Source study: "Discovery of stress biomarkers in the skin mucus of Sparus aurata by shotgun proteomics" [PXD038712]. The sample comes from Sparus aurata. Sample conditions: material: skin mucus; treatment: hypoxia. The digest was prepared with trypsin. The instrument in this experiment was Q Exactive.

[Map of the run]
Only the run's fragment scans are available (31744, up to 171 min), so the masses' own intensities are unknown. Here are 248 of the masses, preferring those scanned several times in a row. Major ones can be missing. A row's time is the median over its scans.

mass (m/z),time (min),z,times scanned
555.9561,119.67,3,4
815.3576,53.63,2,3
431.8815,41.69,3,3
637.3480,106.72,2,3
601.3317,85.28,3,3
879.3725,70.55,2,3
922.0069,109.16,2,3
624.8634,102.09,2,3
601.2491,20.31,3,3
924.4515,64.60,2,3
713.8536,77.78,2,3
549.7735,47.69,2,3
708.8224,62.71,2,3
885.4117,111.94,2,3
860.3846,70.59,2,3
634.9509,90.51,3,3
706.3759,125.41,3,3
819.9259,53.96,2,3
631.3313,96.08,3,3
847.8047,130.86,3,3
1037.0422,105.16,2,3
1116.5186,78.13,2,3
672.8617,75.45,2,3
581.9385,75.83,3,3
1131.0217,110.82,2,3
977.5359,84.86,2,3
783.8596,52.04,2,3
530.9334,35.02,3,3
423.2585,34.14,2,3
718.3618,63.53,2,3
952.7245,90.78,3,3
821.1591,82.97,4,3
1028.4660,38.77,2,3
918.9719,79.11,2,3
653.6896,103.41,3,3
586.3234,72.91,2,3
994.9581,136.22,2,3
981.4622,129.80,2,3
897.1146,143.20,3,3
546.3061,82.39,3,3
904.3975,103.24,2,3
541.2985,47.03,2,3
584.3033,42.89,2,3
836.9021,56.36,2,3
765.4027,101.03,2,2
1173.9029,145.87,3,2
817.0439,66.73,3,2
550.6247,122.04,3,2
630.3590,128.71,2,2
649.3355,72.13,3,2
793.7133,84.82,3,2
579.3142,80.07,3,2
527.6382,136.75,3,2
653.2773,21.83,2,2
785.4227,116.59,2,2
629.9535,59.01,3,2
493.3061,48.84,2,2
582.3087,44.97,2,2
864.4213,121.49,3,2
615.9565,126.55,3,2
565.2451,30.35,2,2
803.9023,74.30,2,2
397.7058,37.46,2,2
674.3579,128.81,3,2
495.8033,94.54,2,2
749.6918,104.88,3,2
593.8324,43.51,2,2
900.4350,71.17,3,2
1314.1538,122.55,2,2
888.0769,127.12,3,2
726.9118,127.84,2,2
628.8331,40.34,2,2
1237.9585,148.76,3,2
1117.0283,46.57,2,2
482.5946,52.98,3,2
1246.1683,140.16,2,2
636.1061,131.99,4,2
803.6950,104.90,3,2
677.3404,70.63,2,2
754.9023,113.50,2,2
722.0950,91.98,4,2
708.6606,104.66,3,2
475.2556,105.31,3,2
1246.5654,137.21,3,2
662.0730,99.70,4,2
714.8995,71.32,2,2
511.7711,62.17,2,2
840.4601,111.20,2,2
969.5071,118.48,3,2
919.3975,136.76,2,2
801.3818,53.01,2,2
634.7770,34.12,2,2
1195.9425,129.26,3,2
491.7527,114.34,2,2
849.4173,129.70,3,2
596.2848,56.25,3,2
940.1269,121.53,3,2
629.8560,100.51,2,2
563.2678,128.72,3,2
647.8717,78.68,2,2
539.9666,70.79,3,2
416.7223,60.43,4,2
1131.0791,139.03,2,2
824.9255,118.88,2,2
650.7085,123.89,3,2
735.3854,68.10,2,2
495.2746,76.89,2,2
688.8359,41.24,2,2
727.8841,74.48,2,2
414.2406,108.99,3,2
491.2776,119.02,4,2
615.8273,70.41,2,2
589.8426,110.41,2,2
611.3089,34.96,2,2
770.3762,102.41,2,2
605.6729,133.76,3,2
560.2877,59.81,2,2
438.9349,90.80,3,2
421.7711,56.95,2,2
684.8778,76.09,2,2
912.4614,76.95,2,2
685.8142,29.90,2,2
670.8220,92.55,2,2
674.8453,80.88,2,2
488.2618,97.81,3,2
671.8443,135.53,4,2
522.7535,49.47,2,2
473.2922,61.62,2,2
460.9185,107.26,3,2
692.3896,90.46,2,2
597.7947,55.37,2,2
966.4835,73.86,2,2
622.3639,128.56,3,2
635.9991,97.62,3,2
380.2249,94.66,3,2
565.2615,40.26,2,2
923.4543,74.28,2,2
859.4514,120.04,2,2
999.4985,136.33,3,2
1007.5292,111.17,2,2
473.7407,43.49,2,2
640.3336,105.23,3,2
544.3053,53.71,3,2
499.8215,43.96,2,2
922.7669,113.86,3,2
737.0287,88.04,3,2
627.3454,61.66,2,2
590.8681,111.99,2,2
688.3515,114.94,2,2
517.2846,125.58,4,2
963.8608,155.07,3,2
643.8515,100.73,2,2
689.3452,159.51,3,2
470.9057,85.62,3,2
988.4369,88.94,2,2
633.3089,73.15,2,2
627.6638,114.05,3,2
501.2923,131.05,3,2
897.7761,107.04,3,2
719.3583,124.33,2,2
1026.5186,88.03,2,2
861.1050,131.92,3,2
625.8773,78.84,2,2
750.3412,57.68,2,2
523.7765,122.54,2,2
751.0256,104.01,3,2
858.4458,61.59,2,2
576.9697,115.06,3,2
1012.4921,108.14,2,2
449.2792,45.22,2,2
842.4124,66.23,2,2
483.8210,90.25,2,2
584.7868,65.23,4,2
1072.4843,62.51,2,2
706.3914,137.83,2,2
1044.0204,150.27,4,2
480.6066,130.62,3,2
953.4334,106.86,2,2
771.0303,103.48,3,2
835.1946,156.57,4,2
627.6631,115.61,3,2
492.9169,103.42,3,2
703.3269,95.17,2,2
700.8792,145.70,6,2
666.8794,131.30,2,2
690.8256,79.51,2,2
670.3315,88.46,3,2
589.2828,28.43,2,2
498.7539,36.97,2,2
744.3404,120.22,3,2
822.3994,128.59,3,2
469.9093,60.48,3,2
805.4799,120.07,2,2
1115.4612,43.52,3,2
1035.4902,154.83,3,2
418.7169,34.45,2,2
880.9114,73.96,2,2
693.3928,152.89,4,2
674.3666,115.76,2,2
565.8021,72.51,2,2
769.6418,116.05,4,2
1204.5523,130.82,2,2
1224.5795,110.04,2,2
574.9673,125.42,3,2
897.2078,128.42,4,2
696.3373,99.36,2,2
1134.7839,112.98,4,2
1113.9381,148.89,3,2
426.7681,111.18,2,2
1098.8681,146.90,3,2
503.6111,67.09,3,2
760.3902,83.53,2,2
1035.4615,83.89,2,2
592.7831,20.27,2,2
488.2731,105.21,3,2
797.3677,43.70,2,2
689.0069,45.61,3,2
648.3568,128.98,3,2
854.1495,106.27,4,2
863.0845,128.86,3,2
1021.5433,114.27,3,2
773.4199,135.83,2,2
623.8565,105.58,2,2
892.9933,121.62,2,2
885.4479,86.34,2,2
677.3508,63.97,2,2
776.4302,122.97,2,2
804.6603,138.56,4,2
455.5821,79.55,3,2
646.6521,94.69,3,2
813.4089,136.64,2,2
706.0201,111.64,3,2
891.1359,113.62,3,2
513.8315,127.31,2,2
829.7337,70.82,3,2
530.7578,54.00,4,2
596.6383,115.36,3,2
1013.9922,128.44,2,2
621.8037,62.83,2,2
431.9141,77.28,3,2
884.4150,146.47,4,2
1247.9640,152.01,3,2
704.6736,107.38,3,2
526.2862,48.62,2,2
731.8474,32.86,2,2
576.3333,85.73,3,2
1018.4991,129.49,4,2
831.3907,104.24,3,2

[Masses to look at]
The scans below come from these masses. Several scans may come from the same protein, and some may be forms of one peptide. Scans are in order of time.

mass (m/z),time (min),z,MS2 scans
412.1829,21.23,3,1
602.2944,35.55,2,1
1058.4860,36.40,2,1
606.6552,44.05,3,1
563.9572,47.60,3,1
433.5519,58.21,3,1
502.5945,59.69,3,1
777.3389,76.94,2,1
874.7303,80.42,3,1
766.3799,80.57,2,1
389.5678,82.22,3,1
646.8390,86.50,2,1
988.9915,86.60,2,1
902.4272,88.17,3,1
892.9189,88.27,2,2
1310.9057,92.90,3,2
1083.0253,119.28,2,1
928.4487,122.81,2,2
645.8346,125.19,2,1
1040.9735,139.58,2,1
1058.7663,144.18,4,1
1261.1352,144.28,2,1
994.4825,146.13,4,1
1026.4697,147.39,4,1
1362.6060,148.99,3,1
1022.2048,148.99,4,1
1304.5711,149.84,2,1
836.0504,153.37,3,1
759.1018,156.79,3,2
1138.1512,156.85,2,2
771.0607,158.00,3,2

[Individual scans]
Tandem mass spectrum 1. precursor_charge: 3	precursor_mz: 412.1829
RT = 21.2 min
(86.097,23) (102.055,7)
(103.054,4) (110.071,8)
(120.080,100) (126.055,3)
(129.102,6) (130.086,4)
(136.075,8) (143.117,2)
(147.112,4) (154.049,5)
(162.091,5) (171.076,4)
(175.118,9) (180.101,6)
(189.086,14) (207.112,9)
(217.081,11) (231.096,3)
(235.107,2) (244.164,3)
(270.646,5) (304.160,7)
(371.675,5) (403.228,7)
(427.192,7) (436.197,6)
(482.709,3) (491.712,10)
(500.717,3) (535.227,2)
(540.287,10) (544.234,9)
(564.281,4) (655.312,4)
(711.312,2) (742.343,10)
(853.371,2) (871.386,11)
Fragment assignments:
175.118	y1 +R
304.160	y2 +E
403.228	y3 +V
540.287	y4 +H
270.646	y4^2
655.312	y5 +D
742.343	y6 +S
371.675	y6^2
871.386	y7 +E
436.197	y7^2
500.717	y8^2 +E
544.234	y9^2 +S
235.107	b2 +FS
853.371	y7-18
427.192	y7-18^2
491.712	y8-18^2
535.227	y9-18^2
207.112	a2
189.086	internal SE-28
217.081	internal SE
102.055	Imm-E
110.071	Imm-H
120.080	Imm-F
Proposed peptides:
* FSEESDHVER (0.99)

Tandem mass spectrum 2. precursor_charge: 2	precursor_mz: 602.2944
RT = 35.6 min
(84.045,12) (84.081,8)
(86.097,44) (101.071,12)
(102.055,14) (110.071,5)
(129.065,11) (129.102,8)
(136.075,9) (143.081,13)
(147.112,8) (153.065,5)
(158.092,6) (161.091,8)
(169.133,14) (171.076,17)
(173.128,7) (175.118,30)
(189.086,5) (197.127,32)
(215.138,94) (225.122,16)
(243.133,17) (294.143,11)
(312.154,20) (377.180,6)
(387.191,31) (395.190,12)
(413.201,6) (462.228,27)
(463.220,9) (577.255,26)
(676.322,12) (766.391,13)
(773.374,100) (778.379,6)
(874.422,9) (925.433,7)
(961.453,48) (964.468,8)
Fragment assignments:
175.118	y1 +R
462.228	y4 +TAD
577.255	y5 +D
676.322	y6 +V
773.374	y7 +P
387.191	y7^2
874.422	y8 +T
961.453	y9 +S
243.133	b2 +EI
158.092	y1-17
225.122	b2-18
312.154	b3-18
413.201	b4-18
102.055	a1
215.138	a2
161.091	internal ST-28
169.133	internal PV-28
171.076	internal ST-18
189.086	internal ST
197.127	internal PV
84.045	Imm-E-18
86.097	Imm-L/I
Proposed peptides:
* EISTPVDTADR (0.99)

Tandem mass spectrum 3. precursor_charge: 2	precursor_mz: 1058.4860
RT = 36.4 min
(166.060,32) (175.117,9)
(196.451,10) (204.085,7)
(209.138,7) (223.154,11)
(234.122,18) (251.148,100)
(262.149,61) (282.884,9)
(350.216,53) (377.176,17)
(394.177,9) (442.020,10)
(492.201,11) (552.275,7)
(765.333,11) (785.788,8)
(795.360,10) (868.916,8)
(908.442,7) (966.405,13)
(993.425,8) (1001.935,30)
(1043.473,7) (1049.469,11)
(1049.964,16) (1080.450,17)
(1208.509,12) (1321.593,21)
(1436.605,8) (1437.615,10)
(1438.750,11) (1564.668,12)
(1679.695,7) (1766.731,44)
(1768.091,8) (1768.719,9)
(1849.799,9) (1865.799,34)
Fragment assignments:
175.117	y1 +R
262.149	y2 +S
377.176	y3 +D
492.201	y4 +D
765.333	y7 +SSV
966.405	y9 +SN
1080.450	y10 +N
1208.509	y11 +Q
1321.593	y12 +L
1436.605	y13 +D
1564.668	y14 +Q
1679.695	y15 +D
1766.731	y16 +S
1865.799	y17 +V
1001.935	y18^2 +H
251.148	b2 +IH
350.216	b3 +V
552.275	b5 +SD
795.360	b7 +QD
908.442	b8 +L
993.425	y18-17^2
223.154	a2
1049.469	precursor-18^2
1049.964	precursor-17^2
1437.615	y13+i
Proposed peptides:
* IHVSDQDLQNSNSSVDDSR (0.90)

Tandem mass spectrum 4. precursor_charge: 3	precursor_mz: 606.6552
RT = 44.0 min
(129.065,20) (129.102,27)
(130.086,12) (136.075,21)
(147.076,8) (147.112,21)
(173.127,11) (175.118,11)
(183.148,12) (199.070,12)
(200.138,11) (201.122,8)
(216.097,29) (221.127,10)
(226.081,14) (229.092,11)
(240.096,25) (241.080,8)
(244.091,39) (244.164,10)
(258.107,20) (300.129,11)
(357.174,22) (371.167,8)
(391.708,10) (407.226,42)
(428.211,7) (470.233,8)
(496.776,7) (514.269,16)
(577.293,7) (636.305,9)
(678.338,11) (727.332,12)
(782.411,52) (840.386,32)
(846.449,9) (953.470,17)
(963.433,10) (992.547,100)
Fragment assignments:
147.112	y1 +K
782.411	y7
391.708	y7^2
992.547	y9 +PL
496.776	y9^2
244.091	b2 +NE
357.174	b3 +L
428.211	b4 +A
727.332	b7 +ANN
129.102	y1-18
130.086	y1-17
226.081	b2-18
216.097	a2
229.092	internal NN
300.129	internal ANN
371.167	internal AANN
636.305	internal PSGEHK
Proposed peptides:
* NELAANNVPLPSGEHKK (0.90)

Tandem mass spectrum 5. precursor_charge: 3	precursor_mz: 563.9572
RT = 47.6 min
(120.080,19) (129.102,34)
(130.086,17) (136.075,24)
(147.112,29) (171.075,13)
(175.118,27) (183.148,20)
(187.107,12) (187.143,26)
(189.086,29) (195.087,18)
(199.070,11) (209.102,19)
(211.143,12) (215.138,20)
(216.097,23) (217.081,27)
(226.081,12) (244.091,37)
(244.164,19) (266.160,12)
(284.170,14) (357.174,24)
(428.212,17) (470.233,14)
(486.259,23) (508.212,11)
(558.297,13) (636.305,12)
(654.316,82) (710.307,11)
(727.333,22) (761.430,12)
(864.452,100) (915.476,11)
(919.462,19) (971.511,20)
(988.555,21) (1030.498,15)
Compared with scan 4, this peptide measures about 128.09 Da lighter. Recurring here: scan 4's b2, b3, b4, b7 and y1. Moved by the same mass: that scan's y7 to 654.316 (y6 here), y9 to 864.452 (y8 here).
Fragment assignments:
147.112	y1 +K
284.170	y2 +H
470.233	y4 +GE
654.316	y6 +PS
864.452	y8 +PL
244.091	b2 +NE
357.174	b3 +L
428.212	b4 +A
727.333	b7 +ANN
129.102	y1-18
130.086	y1-17
266.160	y2-18
636.305	y6-18
226.081	b2-18
710.307	b7-17
216.097	a2
183.148	internal PL-28
211.143	internal PL
508.212	internal PSGEH
Proposed peptides:
* NELAANNVPLPSGEHK (0.99)

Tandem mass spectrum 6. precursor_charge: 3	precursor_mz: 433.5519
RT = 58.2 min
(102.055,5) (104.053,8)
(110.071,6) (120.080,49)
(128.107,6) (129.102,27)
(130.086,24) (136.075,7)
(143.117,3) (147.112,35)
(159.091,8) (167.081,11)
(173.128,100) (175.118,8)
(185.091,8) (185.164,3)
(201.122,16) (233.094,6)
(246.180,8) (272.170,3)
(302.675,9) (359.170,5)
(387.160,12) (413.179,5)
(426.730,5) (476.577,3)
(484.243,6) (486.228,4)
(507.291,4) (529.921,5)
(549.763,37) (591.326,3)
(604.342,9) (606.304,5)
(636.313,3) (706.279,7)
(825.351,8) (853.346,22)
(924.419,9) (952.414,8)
Fragment assignments:
147.112	y1 +K
246.180	y2 +V
426.730	y7^2
484.243	y8^2 +D
549.763	y9^2 +M
606.304	y10^2 +L
201.122	b2 +SL
129.102	y1-18
130.086	y1-17
173.128	a2
102.055	Imm-E
104.053	Imm-M
120.080	Imm-F
Proposed peptides:
* SLMDRESSFVK (0.99)

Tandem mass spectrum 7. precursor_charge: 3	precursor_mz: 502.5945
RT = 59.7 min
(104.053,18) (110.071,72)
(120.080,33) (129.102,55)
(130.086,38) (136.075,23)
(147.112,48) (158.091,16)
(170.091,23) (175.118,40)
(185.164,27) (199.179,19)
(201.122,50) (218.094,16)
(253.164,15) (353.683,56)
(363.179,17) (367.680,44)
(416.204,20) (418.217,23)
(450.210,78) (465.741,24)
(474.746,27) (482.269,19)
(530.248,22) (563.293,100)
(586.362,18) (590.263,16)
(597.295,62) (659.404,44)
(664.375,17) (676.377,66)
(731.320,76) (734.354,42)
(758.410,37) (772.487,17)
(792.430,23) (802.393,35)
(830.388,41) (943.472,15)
Fragment assignments:
175.118	y1 +R
363.179	y3 +GM
450.210	y4 +S
563.293	y5 +I
676.377	y6 +L
416.204	b3 +RMQ
530.248	b4 +N
731.320	b6 +SN
830.388	b7 +V
943.472	b8 +L
158.091	y1-17
802.393	a7
104.053	Imm-M
Proposed peptides:
* RMQNSNVLISGMR (0.99)
Probably co-isolated: IRPDDHITIQGLK, charge 3, m/z 502.62; its peaks: y1 147.112, b4 482.269, b5 597.295, y6 659.404, b6 734.354, y7 772.487

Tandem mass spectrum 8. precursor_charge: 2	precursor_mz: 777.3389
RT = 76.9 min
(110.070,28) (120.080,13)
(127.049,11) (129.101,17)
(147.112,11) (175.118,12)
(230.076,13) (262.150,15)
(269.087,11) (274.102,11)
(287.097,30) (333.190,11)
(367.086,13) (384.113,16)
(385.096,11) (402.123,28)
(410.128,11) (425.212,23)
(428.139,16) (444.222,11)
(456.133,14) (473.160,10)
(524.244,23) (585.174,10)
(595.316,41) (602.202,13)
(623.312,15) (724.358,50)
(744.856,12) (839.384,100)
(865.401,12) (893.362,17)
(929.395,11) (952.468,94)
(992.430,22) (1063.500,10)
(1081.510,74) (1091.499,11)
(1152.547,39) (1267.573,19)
Fragment assignments:
175.118	y1 +R
262.150	y2 +S
425.212	y3 +Y
595.316	y5 +GL
724.358	y6 +E
839.384	y7 +D
952.468	y8 +I
1081.510	y9 +E
1152.547	y10 +A
1267.573	y11 +D
287.097	b3 +N(+0.98)GN
402.123	b4 +D
473.160	b5 +A
602.202	b6 +E
1063.500	y9-18
269.087	b3-18
384.113	b4-18
385.096	b4-17
456.133	b5-17
585.174	b6-17
230.076	internal ND
Proposed peptides:
* N(+0.98)GNDAEIDEGLYSR (0.80)
* NGN(+0.98)DAEIDEGLYSR (0.20)
The site of the modification is ambiguous.

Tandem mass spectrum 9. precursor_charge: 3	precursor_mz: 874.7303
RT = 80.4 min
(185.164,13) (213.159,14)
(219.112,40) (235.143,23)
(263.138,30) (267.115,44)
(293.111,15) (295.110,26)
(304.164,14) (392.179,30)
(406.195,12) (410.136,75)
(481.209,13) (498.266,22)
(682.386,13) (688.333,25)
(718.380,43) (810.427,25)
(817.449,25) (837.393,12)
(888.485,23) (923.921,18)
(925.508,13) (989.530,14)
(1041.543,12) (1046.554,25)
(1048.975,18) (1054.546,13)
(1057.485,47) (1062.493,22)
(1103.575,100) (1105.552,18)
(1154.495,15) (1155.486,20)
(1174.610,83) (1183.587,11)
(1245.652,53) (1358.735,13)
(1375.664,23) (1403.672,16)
Fragment assignments:
498.266	y4
682.386	y6 +AL
925.508	y9 +GSV
1054.546	y10 +E
1183.587	y11 +E
1403.672	y13 +GY
1057.485	y19^2
295.110	b2 +YM
410.136	b3 +D
1048.975	y19-17^2
267.115	a2
Proposed peptides:
* YMDVPENNQQGYEEGSVALHVDK (0.90)
Probably co-isolated: VYELAAGGTAVGTGLNTR, charge 2, m/z 875.46; its peaks: b2 263.138, b3 392.179, y7 718.380, y8 817.449, y9 888.485, y10 989.530, y11 1046.554, y12 1103.575, y13 1174.610, y14 1245.652, y15 1358.735

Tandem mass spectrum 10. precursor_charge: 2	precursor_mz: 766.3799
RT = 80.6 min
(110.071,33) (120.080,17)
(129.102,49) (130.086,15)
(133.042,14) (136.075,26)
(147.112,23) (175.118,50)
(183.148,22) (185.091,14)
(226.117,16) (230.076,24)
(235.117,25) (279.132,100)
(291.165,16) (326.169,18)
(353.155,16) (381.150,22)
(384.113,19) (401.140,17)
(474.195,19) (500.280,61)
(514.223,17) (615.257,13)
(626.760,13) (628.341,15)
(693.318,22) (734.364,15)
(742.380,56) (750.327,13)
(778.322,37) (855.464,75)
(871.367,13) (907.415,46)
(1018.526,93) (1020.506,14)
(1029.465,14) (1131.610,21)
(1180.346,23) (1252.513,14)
Fragment assignments:
175.118	y1 +R
500.280	y4 +PLD
628.341	y5 +Q
742.380	y6 +N
855.464	y7 +L
1018.526	y8 +Y
1131.610	y9 +L
230.076	b2 +DN
401.140	b4 +GN
514.223	b5 +L
384.113	b4-17
226.117	internal QP
326.169	internal PLD
136.075	Imm-Y
Proposed peptides:
* DNGNLYLNQPLDR (0.99)

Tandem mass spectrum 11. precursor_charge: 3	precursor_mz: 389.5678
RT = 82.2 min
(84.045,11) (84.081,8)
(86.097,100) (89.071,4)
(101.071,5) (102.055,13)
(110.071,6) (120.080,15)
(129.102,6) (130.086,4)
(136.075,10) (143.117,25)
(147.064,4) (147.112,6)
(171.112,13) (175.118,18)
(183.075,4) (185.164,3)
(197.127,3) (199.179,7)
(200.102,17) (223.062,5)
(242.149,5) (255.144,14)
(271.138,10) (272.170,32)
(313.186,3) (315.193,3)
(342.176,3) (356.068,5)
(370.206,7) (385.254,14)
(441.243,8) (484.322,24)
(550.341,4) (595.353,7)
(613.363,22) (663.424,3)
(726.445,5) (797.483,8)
Fragment assignments:
175.118	y1 +R
272.170	y2 +P
385.254	y3 +I
484.322	y4 +V
613.363	y5 +E
726.445	y6 +L
797.483	y7 +A
171.112	b2 +AV
242.149	b3 +A
370.206	b4 +Q
441.243	b5 +A
255.144	y2-17
595.353	y5-18
143.117	a2
200.102	internal AQ
271.138	internal AQA
313.186	internal QAL
84.045	Imm-E-18
86.097	Imm-L/I
101.071	Imm-Q
102.055	Imm-E
Proposed peptides:
* AVAQALEVIPR (0.99)

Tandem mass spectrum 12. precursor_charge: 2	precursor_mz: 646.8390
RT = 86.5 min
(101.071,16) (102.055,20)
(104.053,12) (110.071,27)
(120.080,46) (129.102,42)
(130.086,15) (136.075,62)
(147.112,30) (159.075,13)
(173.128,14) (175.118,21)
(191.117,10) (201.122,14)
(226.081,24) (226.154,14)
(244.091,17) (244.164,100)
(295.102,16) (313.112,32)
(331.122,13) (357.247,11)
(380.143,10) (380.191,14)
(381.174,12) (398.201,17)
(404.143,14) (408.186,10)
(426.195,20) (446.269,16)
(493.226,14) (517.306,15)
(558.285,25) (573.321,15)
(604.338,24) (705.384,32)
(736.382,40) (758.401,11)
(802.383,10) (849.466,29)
Fragment assignments:
147.112	y1 +K
244.164	y2 +P
357.247	y3 +I
573.321	y5 +SE
736.382	y6 +Y
849.466	y7 +L
244.091	b2 +EN
331.122	b3 +S
129.102	y1-18
130.086	y1-17
226.154	y2-18
226.081	b2-18
313.112	b3-18
426.195	b4-18
102.055	a1
173.128	internal SL-28
201.122	internal SL
380.143	internal YSE
493.226	internal LYSE
136.075	Imm-Y
Proposed peptides:
* ENSLLYSEIPK (0.99)

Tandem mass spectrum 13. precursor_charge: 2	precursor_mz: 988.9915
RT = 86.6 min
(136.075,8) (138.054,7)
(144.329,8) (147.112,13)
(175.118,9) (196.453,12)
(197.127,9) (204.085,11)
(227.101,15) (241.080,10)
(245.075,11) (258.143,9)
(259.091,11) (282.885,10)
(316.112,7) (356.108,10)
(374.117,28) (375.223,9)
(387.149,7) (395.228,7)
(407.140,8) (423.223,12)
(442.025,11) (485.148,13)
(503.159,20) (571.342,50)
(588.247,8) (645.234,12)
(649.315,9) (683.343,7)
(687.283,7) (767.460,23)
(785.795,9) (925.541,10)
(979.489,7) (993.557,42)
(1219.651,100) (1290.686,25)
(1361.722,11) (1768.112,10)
Fragment assignments:
147.112	y1 +K
375.223	y3 +VE
571.342	y5 +PV
767.460	y7 +PV
993.557	y9 +PE
1219.651	y11 +PE
1290.686	y12 +A
1361.722	y13 +A
245.075	b2 +ED
374.117	b3 +E
503.159	b4 +E
687.283	b6 +IA
258.143	y2-18
356.108	b3-18
485.148	b4-18
197.127	internal PV
227.101	internal PE
241.080	internal EE-18
259.091	internal EE
423.223	internal PEPV
649.315	internal PEPEPV
Proposed peptides:
* EDEEIAAPEPEPVPVVEK (0.99)

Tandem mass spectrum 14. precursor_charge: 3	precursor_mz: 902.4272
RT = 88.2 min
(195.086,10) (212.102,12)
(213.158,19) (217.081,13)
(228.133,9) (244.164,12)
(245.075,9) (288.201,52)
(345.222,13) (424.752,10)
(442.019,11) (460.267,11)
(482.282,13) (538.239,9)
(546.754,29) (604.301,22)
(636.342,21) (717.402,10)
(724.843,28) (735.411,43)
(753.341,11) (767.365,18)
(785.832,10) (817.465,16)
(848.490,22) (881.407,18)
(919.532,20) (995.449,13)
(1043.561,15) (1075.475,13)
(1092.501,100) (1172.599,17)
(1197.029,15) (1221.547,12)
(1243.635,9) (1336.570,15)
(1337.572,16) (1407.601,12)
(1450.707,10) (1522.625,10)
Fragment assignments:
767.365	y6
785.832	y13^2
195.086	b2 +GH
636.342	b6
735.411	b7 +V
848.490	b8 +L
424.752	b8^2
919.532	b9 +A
460.267	b9^2
1450.707	b14
717.402	b7-18
Proposed peptides:
* GHTVIQVLATDADEPNNYNSDLRY (0.90)

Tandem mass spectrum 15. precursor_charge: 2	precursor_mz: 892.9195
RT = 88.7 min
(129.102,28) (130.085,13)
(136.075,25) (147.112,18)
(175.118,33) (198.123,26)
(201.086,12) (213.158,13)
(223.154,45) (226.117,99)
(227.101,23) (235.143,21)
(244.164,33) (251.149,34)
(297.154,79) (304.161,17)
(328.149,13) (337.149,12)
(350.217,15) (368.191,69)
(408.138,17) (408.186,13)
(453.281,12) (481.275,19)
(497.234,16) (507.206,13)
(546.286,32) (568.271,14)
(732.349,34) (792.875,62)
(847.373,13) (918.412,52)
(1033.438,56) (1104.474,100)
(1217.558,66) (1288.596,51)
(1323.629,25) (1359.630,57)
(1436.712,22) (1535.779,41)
Fragment assignments:
175.118	y1 +R
304.161	y2 +E
546.286	y4 +LE
732.349	y6 +AD
847.373	y7 +D
918.412	y8 +A
1033.438	y9 +D
1104.474	y10 +A
1217.558	y11 +L
1288.596	y12 +A
1359.630	y13 +A
792.875	y15^2 +PQ
201.086	b2 +AE
497.234	b5 +PQA
568.271	b6 +A
408.186	b4-18
198.123	internal PQ-28
226.117	internal PQ
227.101	internal EP
297.154	internal PQA
368.191	internal PQAA
481.275	internal PQAAL
Proposed peptides:
* AEPQAALADADADLEER (0.99)

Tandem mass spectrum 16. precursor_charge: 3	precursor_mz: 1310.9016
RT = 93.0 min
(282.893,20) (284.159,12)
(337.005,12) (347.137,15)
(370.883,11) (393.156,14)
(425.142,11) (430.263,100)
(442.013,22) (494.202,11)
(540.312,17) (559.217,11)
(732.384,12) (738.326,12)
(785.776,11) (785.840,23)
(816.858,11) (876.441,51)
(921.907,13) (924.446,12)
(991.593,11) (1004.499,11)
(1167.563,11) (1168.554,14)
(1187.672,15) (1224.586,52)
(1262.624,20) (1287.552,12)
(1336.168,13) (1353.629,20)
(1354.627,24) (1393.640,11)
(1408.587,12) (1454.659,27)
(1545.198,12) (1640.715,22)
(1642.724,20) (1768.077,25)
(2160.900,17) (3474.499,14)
Fragment assignments: none made
Proposed peptides: no reliable match

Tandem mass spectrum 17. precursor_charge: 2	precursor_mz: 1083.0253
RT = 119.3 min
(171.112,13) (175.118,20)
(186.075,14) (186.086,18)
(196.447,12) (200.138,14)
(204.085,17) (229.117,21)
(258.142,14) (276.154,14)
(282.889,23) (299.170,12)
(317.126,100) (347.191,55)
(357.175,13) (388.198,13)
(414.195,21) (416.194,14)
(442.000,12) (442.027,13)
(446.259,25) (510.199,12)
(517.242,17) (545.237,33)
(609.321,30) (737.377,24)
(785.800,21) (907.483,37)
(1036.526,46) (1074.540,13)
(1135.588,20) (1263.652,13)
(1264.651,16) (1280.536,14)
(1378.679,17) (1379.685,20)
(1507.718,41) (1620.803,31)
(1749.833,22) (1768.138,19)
Fragment assignments:
276.154	y2 +EK
347.191	y3 +A
446.259	y4 +V
609.321	y5 +Y
737.377	y6 +Q
907.483	y8 +GL
1036.526	y9 +E
1135.588	y10 +V
1263.652	y11 +Q
1378.679	y12 +D
1507.718	y13 +E
1620.803	y14 +I
1749.833	y15 +E
317.126	b3 +MGQ
416.194	b4 +V
545.237	b5 +E
258.142	y2-18
388.198	a4
517.242	a5
171.112	internal GL
186.086	internal GQ
229.117	internal VE
299.170	internal GLQ
357.175	internal QVE
414.195	internal GQVE
1264.651	y11+i
1379.685	y12+i
Proposed peptides:
* MGQVEIEDQVEGLQYVAEK (0.99)

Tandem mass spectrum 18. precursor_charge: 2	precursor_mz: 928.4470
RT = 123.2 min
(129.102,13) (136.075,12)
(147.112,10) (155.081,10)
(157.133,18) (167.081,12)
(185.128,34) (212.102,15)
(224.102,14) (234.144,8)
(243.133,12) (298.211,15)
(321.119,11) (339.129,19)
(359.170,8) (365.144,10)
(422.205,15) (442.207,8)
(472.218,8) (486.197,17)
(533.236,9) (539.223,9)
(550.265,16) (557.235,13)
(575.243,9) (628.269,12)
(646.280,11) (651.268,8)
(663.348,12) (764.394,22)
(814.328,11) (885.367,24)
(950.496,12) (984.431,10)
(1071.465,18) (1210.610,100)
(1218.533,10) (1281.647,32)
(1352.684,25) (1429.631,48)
Fragment assignments:
147.112	y1 +K
234.144	y2 +S
422.205	y4 +GM
550.265	y5 +Q
663.348	y6 +L
764.394	y7 +T
950.496	y9 +SV
1210.610	y11 +PY
1281.647	y12 +A
1352.684	y13 +A
575.243	b6
646.280	b7 +A
129.102	y1-18
533.236	y5-17
339.129	b4-18
486.197	b5-18
557.235	b6-18
628.269	b7-18
155.081	internal GP
136.075	Imm-Y
Proposed peptides:
* DGPSFAAPYSVTLQGMSK (0.99)

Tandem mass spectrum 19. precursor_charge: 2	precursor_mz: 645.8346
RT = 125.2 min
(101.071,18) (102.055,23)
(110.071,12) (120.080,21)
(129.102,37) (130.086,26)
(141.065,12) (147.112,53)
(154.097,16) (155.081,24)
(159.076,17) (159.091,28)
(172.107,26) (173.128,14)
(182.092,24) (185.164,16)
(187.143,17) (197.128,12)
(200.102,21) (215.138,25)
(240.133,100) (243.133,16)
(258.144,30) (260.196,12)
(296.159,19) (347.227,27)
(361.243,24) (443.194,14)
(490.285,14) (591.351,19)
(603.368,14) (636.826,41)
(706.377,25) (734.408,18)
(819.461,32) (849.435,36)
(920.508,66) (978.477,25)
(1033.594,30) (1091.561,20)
Fragment assignments:
147.112	y1 +K
260.196	y2 +L
361.243	y3 +T
490.285	y4 +E
603.368	y5 +L
734.408	y6 +M
849.435	y7 +D
978.477	y8 +E
1091.561	y9 +L
200.102	b2 +QA
129.102	y1-18
130.086	y1-17
182.092	b2-18
296.159	b3-17
101.071	a1
172.107	a2
636.826	precursor-18^2
102.055	Imm-E
Proposed peptides:
* QALEDMLETLK (0.99)
Probably co-isolated: GTVLTLDMLTVK, charge 2, m/z 645.87; its peaks: b2 159.076, b3 258.144, y3 347.227, y5 591.351, y6 706.377, y7 819.461, y8 920.508, y9 1033.594

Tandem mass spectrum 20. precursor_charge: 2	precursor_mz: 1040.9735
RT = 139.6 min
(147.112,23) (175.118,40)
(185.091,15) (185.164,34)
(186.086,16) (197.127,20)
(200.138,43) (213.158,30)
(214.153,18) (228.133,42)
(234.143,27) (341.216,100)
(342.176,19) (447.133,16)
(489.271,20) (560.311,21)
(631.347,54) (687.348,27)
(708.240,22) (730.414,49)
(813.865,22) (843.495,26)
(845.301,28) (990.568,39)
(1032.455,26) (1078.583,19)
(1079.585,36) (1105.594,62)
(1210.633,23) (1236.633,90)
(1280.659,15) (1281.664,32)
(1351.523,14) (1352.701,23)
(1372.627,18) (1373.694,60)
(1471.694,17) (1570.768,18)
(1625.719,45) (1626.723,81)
Fragment assignments:
175.118	y1 +R
489.271	y4 +SNL
560.311	y5 +A
631.347	y6 +A
730.414	y7 +V
843.495	y8 +I
990.568	y9 +F
1105.594	y10 +D
1236.633	y11 +M
1373.694	y12 +H
687.348	y12^2
447.133	b4
708.240	b6 +NF
845.301	b7 +H
1351.523	b11
1032.455	precursor-17^2
185.164	internal IV-28
200.138	internal NL-28
213.158	internal IV
228.133	internal NL
Proposed peptides:
* DDDTNFHMDFIVAASNLR (0.99)

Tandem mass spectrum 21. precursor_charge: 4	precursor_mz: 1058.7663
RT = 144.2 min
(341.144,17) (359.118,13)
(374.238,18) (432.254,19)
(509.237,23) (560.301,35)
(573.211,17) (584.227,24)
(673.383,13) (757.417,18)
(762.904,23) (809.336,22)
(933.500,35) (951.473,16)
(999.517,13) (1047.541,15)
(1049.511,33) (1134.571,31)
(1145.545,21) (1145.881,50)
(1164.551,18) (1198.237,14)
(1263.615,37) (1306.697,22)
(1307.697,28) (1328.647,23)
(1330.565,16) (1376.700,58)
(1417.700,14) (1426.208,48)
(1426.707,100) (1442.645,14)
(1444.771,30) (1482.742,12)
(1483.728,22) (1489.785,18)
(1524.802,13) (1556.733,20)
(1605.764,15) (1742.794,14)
Fragment assignments:
432.254	y3 +REK
757.417	y6 +PLD
999.517	y8 +NQ
1426.208	y24^2
1483.728	y25^2 +D
1145.545	y30^3
1164.551	y31^3 +G
1198.237	y32^3 +T
1417.700	y24-17^2
509.237	b4-18
341.144	internal QDP
359.118	internal DQD
584.227	internal PGADQD
1145.881	y30^3+i
1426.707	y24^2+i
Proposed peptides:
* IYYSITGPGADQDPVGLFFMDRDNGNLYLNQPLDREK (0.60)

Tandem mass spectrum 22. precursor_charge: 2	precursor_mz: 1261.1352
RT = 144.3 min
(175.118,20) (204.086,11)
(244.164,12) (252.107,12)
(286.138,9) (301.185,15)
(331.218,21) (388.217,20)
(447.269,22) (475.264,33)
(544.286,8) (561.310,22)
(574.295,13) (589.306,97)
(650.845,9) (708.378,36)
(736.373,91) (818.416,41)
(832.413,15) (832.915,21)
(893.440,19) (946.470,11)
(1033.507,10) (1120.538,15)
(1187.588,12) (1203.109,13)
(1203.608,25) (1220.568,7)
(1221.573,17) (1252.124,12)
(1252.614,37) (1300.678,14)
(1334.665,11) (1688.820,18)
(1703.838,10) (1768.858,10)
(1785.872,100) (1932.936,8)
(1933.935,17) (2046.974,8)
Fragment assignments:
244.164	y2 +PK
301.185	y3 +G
388.217	y4 +S
574.295	y5 +W
818.416	y7 +PF
946.470	y9 +GA
1033.507	y10 +S
1120.538	y11 +S
1221.573	y12 +T
1334.665	y13 +L
1688.820	y16 +PEQ
1785.872	y17 +P
893.440	y17^2
1932.936	y18 +F
2046.974	y19 +N
475.264	b4
589.306	b5 +N
736.373	b6 +F
1187.588	b10
1703.838	b16
1768.858	y17-17
447.269	a4
561.310	a5
708.378	a6
1252.124	precursor-18^2
1252.614	precursor-17^2
252.107	internal HN
1933.935	y18+i
Proposed peptides:
* (-17.03)-QLLHNFPPEQLTSSGAPFWSGPK (0.99)

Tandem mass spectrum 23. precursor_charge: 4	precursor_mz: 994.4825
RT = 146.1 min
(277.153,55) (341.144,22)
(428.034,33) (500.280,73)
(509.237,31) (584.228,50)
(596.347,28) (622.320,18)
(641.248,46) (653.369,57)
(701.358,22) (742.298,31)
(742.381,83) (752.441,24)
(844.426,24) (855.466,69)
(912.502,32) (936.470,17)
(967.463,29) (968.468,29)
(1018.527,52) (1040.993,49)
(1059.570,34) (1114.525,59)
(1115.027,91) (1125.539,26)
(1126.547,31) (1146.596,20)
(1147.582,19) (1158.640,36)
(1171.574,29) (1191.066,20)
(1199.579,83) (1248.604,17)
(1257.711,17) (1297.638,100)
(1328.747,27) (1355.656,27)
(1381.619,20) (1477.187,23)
Against scan 10, this peptide measures about 2443.16 Da heavier. The peaks in common include that scan's y4, y6, y7 and y8.
Fragment assignments:
500.280	y4
742.381	y6 +NQ
855.466	y7 +L
1018.527	y8 +Y
844.426	y14^2
967.463	y16^2 +MD
1040.993	y17^2 +F
1114.525	y18^2 +F
1199.579	y20^2 +GL
1297.638	y22^2 +PV
277.153	b2 +IY
1381.619	b13
1191.066	y20-17^2
509.237	b4-18
622.320	b5-18
341.144	internal QDP
584.228	internal PGADQD
1115.027	y18^2+i
Proposed peptides:
* IYYSITGPGADQDPVGLFFMDRDNGNLYLNQPLDR (0.90)

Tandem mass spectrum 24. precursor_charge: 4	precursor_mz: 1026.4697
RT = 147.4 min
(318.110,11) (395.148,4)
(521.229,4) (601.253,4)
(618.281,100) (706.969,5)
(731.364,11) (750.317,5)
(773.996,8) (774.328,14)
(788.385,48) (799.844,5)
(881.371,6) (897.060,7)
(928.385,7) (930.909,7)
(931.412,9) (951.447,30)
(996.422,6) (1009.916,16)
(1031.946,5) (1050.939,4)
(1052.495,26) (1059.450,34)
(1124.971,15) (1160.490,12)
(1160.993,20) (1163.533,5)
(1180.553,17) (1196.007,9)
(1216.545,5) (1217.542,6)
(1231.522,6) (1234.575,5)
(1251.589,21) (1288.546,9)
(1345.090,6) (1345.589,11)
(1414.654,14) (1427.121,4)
Fragment assignments:
521.229	y5
618.281	y6 +P
731.364	y7 +L
788.385	y8 +G
951.447	y9 +Y
1052.495	y10 +T
1180.553	y11 +Q
1251.589	y12 +A
1414.654	y13 +Y
395.148	b3 +C(+57.02)PH
928.385	b8
1009.916	b17^2
1059.450	b18^2 +V
1124.971	b19^2 +M
750.317	b19^3
1160.490	b20^2 +A
773.996	b20^3
1196.007	b21^2 +A
1231.522	b22^2 +A
1288.546	b23^2 +N
1345.090	b24^2 +L
897.060	b24^3
601.253	y6-17
1163.533	y11-17
1050.939	b18-17^2
774.328	b20^3+i
1160.993	b20^2+i
1345.589	b24^2+i
Proposed peptides:
* C(+57.02)PHALDFSTSNELHMDYVMAAANLYAQTYGLPGSSDR (0.99)

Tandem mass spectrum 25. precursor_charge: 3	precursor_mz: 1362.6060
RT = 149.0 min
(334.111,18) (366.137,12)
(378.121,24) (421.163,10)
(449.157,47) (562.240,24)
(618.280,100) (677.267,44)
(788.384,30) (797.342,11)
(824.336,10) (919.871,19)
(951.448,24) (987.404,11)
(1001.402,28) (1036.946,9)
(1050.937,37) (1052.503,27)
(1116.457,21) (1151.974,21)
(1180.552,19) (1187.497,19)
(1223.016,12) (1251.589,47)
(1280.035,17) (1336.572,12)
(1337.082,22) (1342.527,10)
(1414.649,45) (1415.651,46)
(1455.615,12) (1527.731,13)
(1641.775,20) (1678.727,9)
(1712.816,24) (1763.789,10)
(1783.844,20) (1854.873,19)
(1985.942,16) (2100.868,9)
Against scan 24, the neutral mass is about 17.05 Da lighter. Recurring here: that scan's y6, y8, y9, y10, y11, y12 and y13. Moved by the same mass, divided by the ion's charge: that scan's b17^2 to 1001.402, b18^2 to 1050.937, b19^2 to 1116.457, b20^2 to 1151.974, b21^2 to 1187.497.
Fragment assignments:
618.280	y6
788.384	y8 +GL
951.448	y9 +Y
1052.503	y10 +T
1180.552	y11 +Q
1251.589	y12 +A
1414.649	y13 +Y
1527.731	y14 +L
1641.775	y15 +N
1712.816	y16 +A
1783.844	y17 +A
1854.873	y18 +A
1985.942	y19 +M
378.121	b3 +C(+39.99)PH
449.157	b4 +A
562.240	b5 +L
677.267	b6 +D
824.336	b7 +F
1342.527	b12
1455.615	b13 +L
919.871	b16^2 +HMD
1001.402	b17^2 +Y
2100.868	b18 +V
1050.937	b18^2
1116.457	b19^2 +M
1151.974	b20^2 +A
1187.497	b21^2 +A
1223.016	b22^2 +A
1280.035	b23^2 +N
1336.572	b24^2 +L
421.163	a4
1337.082	b24^2+i
1415.651	y13+i
Proposed peptides:
* C(+39.99)PHALDFSTSNELHMDYVMAAANLYAQTYGLPGSSDR (0.70)

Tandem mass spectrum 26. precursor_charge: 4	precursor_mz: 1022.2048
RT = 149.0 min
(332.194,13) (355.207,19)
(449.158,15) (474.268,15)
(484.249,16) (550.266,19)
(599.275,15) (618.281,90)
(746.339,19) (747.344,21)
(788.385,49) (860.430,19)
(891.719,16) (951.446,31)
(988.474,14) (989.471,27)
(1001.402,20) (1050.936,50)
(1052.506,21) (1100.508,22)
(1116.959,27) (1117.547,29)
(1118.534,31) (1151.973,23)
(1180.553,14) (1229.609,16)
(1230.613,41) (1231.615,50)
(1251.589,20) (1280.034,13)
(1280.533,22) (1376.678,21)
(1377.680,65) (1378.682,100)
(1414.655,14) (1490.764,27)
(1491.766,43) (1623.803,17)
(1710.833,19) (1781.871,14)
Fragment assignments:
618.281	y6
788.385	y8 +GL
951.446	y9 +Y
1180.553	y11 +QT
1251.589	y12 +A
1414.655	y13 +Y
449.158	b4
1001.402	b17^2
1050.936	b18^2 +V
1151.973	b20^2 +MA
1280.034	b23^2 +AAN
1280.533	b23^2+i
Proposed peptides:
* C(+39.99)PHALDFSTSNELHMDYVMAAANLYAQTYGLPGSSDR (0.35)

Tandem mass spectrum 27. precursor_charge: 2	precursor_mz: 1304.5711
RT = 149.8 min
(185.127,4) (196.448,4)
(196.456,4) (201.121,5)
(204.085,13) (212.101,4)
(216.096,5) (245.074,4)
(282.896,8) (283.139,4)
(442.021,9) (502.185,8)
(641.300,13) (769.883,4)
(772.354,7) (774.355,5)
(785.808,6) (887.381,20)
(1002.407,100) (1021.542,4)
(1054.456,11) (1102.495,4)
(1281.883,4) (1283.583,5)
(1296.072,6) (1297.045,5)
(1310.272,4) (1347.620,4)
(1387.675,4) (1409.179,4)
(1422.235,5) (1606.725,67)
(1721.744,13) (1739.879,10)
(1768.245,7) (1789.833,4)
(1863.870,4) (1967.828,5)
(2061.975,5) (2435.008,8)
Fragment assignments: none made
Proposed peptides: not identified

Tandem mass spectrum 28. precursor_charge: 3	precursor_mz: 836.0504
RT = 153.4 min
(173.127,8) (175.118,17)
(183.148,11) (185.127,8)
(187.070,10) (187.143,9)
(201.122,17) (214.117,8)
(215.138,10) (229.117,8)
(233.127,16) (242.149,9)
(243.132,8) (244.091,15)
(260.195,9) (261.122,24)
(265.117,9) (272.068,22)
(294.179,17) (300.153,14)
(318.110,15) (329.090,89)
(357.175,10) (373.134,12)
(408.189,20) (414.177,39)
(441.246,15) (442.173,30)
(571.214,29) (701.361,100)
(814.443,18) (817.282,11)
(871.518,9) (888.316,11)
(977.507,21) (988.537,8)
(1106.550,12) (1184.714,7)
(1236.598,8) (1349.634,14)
Fragment assignments:
294.179	y2 +FK
441.246	y3 +F
701.361	y5 +PY
814.443	y6 +I
977.507	y7 +Y
1106.550	y8 +E
1349.634	y10 +NE
272.068	b2 +C(+57.02)Q(-17.03)
329.090	b3 +G
442.173	b4 +L
571.214	b5 +E
817.282	b7 +MD
888.316	b8 +A
414.177	a4
187.070	internal DA
214.117	internal VN
215.138	internal LE-28
233.127	internal PY-28
242.149	internal AVA
243.132	internal LE
244.091	internal NE
261.122	internal PY
300.153	internal GLE
318.110	internal MDA
357.175	internal DAVA
373.134	internal NEE
408.189	internal PYF
Proposed peptides:
* C(+57.02)Q(-17.03)GLEMDAVAVNEEYIPYFFK (0.75)

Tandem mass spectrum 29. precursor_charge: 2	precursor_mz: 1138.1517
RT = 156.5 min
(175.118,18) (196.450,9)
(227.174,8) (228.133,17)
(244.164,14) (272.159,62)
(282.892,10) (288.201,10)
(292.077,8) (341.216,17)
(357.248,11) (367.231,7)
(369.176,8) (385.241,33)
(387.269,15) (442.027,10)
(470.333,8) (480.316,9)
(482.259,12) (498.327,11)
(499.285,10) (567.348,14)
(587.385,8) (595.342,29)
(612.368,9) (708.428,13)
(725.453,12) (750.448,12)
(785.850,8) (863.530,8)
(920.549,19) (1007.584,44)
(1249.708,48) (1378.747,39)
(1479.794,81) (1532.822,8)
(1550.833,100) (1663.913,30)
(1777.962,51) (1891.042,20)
Fragment assignments:
175.118	y1 +R
288.201	y2 +L
387.269	y3 +V
587.385	y5 +TV
750.448	y6 +Y
863.530	y7 +L
920.549	y8 +G
1007.584	y9 +S
1249.708	y11 +LE
1378.747	y12 +E
1479.794	y13 +T
1550.833	y14 +A
1663.913	y15 +L
1777.962	y16 +N
1891.042	y17 +L
272.159	b3 +TGI
385.241	b4 +I
498.327	b5 +L
612.368	b6 +N
725.453	b7 +L
1532.822	y14-18
367.231	b4-18
480.316	b5-18
595.342	b6-17
708.428	b7-17
244.164	a3
357.248	a4
470.333	a5
227.174	internal II
228.133	internal LN
341.216	internal ILN
Proposed peptides:
* TGIILNLATELESGLYTVVLR (0.99)

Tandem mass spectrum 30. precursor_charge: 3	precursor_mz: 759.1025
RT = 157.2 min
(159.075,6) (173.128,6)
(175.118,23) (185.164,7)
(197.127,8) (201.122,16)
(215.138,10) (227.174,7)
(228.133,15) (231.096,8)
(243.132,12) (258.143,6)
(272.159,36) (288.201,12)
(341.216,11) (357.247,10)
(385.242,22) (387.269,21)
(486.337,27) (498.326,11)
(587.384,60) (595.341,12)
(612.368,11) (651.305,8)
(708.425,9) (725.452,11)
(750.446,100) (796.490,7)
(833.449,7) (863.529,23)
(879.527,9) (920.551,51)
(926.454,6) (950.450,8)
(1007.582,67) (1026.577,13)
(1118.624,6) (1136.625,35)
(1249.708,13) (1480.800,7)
Same neutral mass as scan 29, in a different charge state. Recurring here: that scan's y2, y3, y5, y6, y7, y8, y9 and y11.
Fragment assignments:
175.118	y1 +R
288.201	y2 +L
387.269	y3 +V
486.337	y4 +V
587.384	y5 +T
750.446	y6 +Y
863.529	y7 +L
920.551	y8 +G
1007.582	y9 +S
1136.625	y10 +E
1249.708	y11 +L
159.075	b2 +TG
272.159	b3 +I
385.242	b4 +I
498.326	b5 +L
612.368	b6 +N
725.452	b7 +L
796.490	b8 +A
1026.577	b10 +TE
595.341	b6-17
708.425	b7-17
879.527	b9-18
357.247	a4
173.128	internal TV-28
201.122	internal TV
215.138	internal EL-28
227.174	internal II
228.133	internal LN
231.096	internal TE
243.132	internal EL
258.143	internal SGL
341.216	internal ILN
Proposed peptides:
* TGIILNLATELESGLYTVVLR (0.99)

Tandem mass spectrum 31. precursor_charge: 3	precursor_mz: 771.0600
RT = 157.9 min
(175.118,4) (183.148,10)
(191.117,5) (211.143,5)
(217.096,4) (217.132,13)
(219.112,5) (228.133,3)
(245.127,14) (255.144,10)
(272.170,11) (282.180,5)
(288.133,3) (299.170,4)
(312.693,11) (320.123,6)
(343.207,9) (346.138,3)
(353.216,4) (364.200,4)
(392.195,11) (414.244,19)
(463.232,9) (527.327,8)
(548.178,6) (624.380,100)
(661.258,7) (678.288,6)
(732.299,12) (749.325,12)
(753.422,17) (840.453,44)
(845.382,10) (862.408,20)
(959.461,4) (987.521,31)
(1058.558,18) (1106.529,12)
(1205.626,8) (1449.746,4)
Fragment assignments:
175.118	y1 +R
272.170	y2 +P
343.207	y3 +A
414.244	y4 +A
527.327	y5 +I
624.380	y6 +P
312.693	y6^2
753.422	y7 +E
840.453	y8 +S
987.521	y9 +F
1058.558	y10 +A
1205.626	y11 +F
1449.746	y13 +PF
320.123	b3 +N(+0.98)GF
678.288	b6 +MNL
749.325	b7 +A
862.408	b8 +L
959.461	b9 +P
1106.529	b10 +F
255.144	y2-17
548.178	b5-17
661.258	b6-17
732.299	b7-17
845.382	b8-17
183.148	internal LP-28
191.117	internal FA-28
211.143	internal LP
217.132	internal PF-28
219.112	internal FA
228.133	internal NL
245.127	internal PF
282.180	internal ALP
299.170	internal NLA
353.216	internal PIAA
392.195	internal PFF
463.232	internal PFFA
Proposed peptides:
* N(+0.98)GFMNLALPFFAFSEPIAAPR (0.85)

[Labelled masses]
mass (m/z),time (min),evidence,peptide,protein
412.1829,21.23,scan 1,FSEESDHVER,hpxa
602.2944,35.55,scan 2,EISTPVDTADR,CCT3
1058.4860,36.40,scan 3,IHVSDQDLQNSNSSVDDSR,uba1
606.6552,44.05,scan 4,NELAANNVPLPSGEHKK,TMPO
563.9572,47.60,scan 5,NELAANNVPLPSGEHK,TMPO
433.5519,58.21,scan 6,SLMDRESSFVK,CDH1
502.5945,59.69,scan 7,RMQNSNVLISGMR,uba1
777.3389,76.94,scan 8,N(+0.98)GNDAEIDEGLYSR (site uncertain),uba1
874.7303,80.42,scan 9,YMDVPENNQQGYEEGSVALHVDK,DPP9
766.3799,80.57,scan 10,DNGNLYLNQPLDR,CDH1
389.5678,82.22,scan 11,AVAQALEVIPR,CCT3
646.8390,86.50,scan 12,ENSLLYSEIPK,DPP9
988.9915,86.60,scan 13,EDEEIAAPEPEPVPVVEK,TMPO
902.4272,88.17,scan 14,GHTVIQVLATDADEPNNYNSDLRY,CDH1
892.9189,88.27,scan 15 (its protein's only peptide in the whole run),AEPQAALADADADLEER,CHMP2A (rests on one peptide)
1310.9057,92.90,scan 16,unknown,-
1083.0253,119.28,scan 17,MGQVEIEDQVEGLQYVAEK,DPP9
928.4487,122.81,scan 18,DGPSFAAPYSVTLQGMSK,CDH1
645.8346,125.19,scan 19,QALEDMLETLK,CCT3
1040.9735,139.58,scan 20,DDDTNFHMDFIVAASNLR,uba1
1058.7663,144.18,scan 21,IYYSITGPGADQDPVGLFFMDRDNGNLYLNQPLDREK (uncertain),"CDH1, if the peptide is right"
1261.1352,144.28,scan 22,(-17.03)-QLLHNFPPEQLTSSGAPFWSGPK,uba1
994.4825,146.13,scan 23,IYYSITGPGADQDPVGLFFMDRDNGNLYLNQPLDR,CDH1
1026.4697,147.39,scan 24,C(+57.02)PHALDFSTSNELHMDYVMAAANLYAQTYGLPGSSDR,uba1
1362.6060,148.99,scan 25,C(+39.99)PHALDFSTSNELHMDYVMAAANLYAQTYGLPGSSDR (uncertain),"uba1, if the peptide is right"
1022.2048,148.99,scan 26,C(+39.99)PHALDFSTSNELHMDYVMAAANLYAQTYGLPGSSDR (only a guess),"uba1, if the peptide is right"
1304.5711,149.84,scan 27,unknown,-
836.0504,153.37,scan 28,C(+57.02)Q(-17.03)GLEMDAVAVNEEYIPYFFK (uncertain),"hpxa, if the peptide is right"
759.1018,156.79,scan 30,TGIILNLATELESGLYTVVLR,CDH1
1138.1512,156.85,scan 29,TGIILNLATELESGLYTVVLR,CDH1
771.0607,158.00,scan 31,N(+0.98)GFMNLALPFFAFSEPIAAPR,uba1

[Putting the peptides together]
- Scans 2, 11 and 19: 3 peptides of T-complex protein 1 subunit gamma (CCT3, A0A671URF2). These scans cover residues 127-148 and 438-448 of its 540 residues.
- Scans 3, 7, 8, 20, 22, 24 and 31: 7 peptides of E1 ubiquitin-activating enzyme (uba1, A0A671UQN0). These scans cover residues 77-90, 102-114, 757-779, 781-817, 840-858, 884-901 and 956-976 of its 1090 residues. Scans 25 and 26 may belong here too.
- Scans 4, 5 and 13: 3 peptides of Thymopoietin b (TMPO, A0A671VAU6). These scans cover residues 18-34 and 168-185 of its 370 residues.
- Scans 6, 10, 14, 18, 23, 29 and 30: 6 peptides of Cadherin-1 (CDH1, A0A0E3DBY0). These scans cover residues 212-246, 302-325, 570-580, 641-658 and 670-690 of its 902 residues. Scan 21 may belong here too.
- Scans 9, 12 and 17: 3 peptides of dipeptidyl-peptidase IV (DPP9, A0A671ULT1). These scans cover residues 106-116, 719-737 and 792-814 of its 885 residues.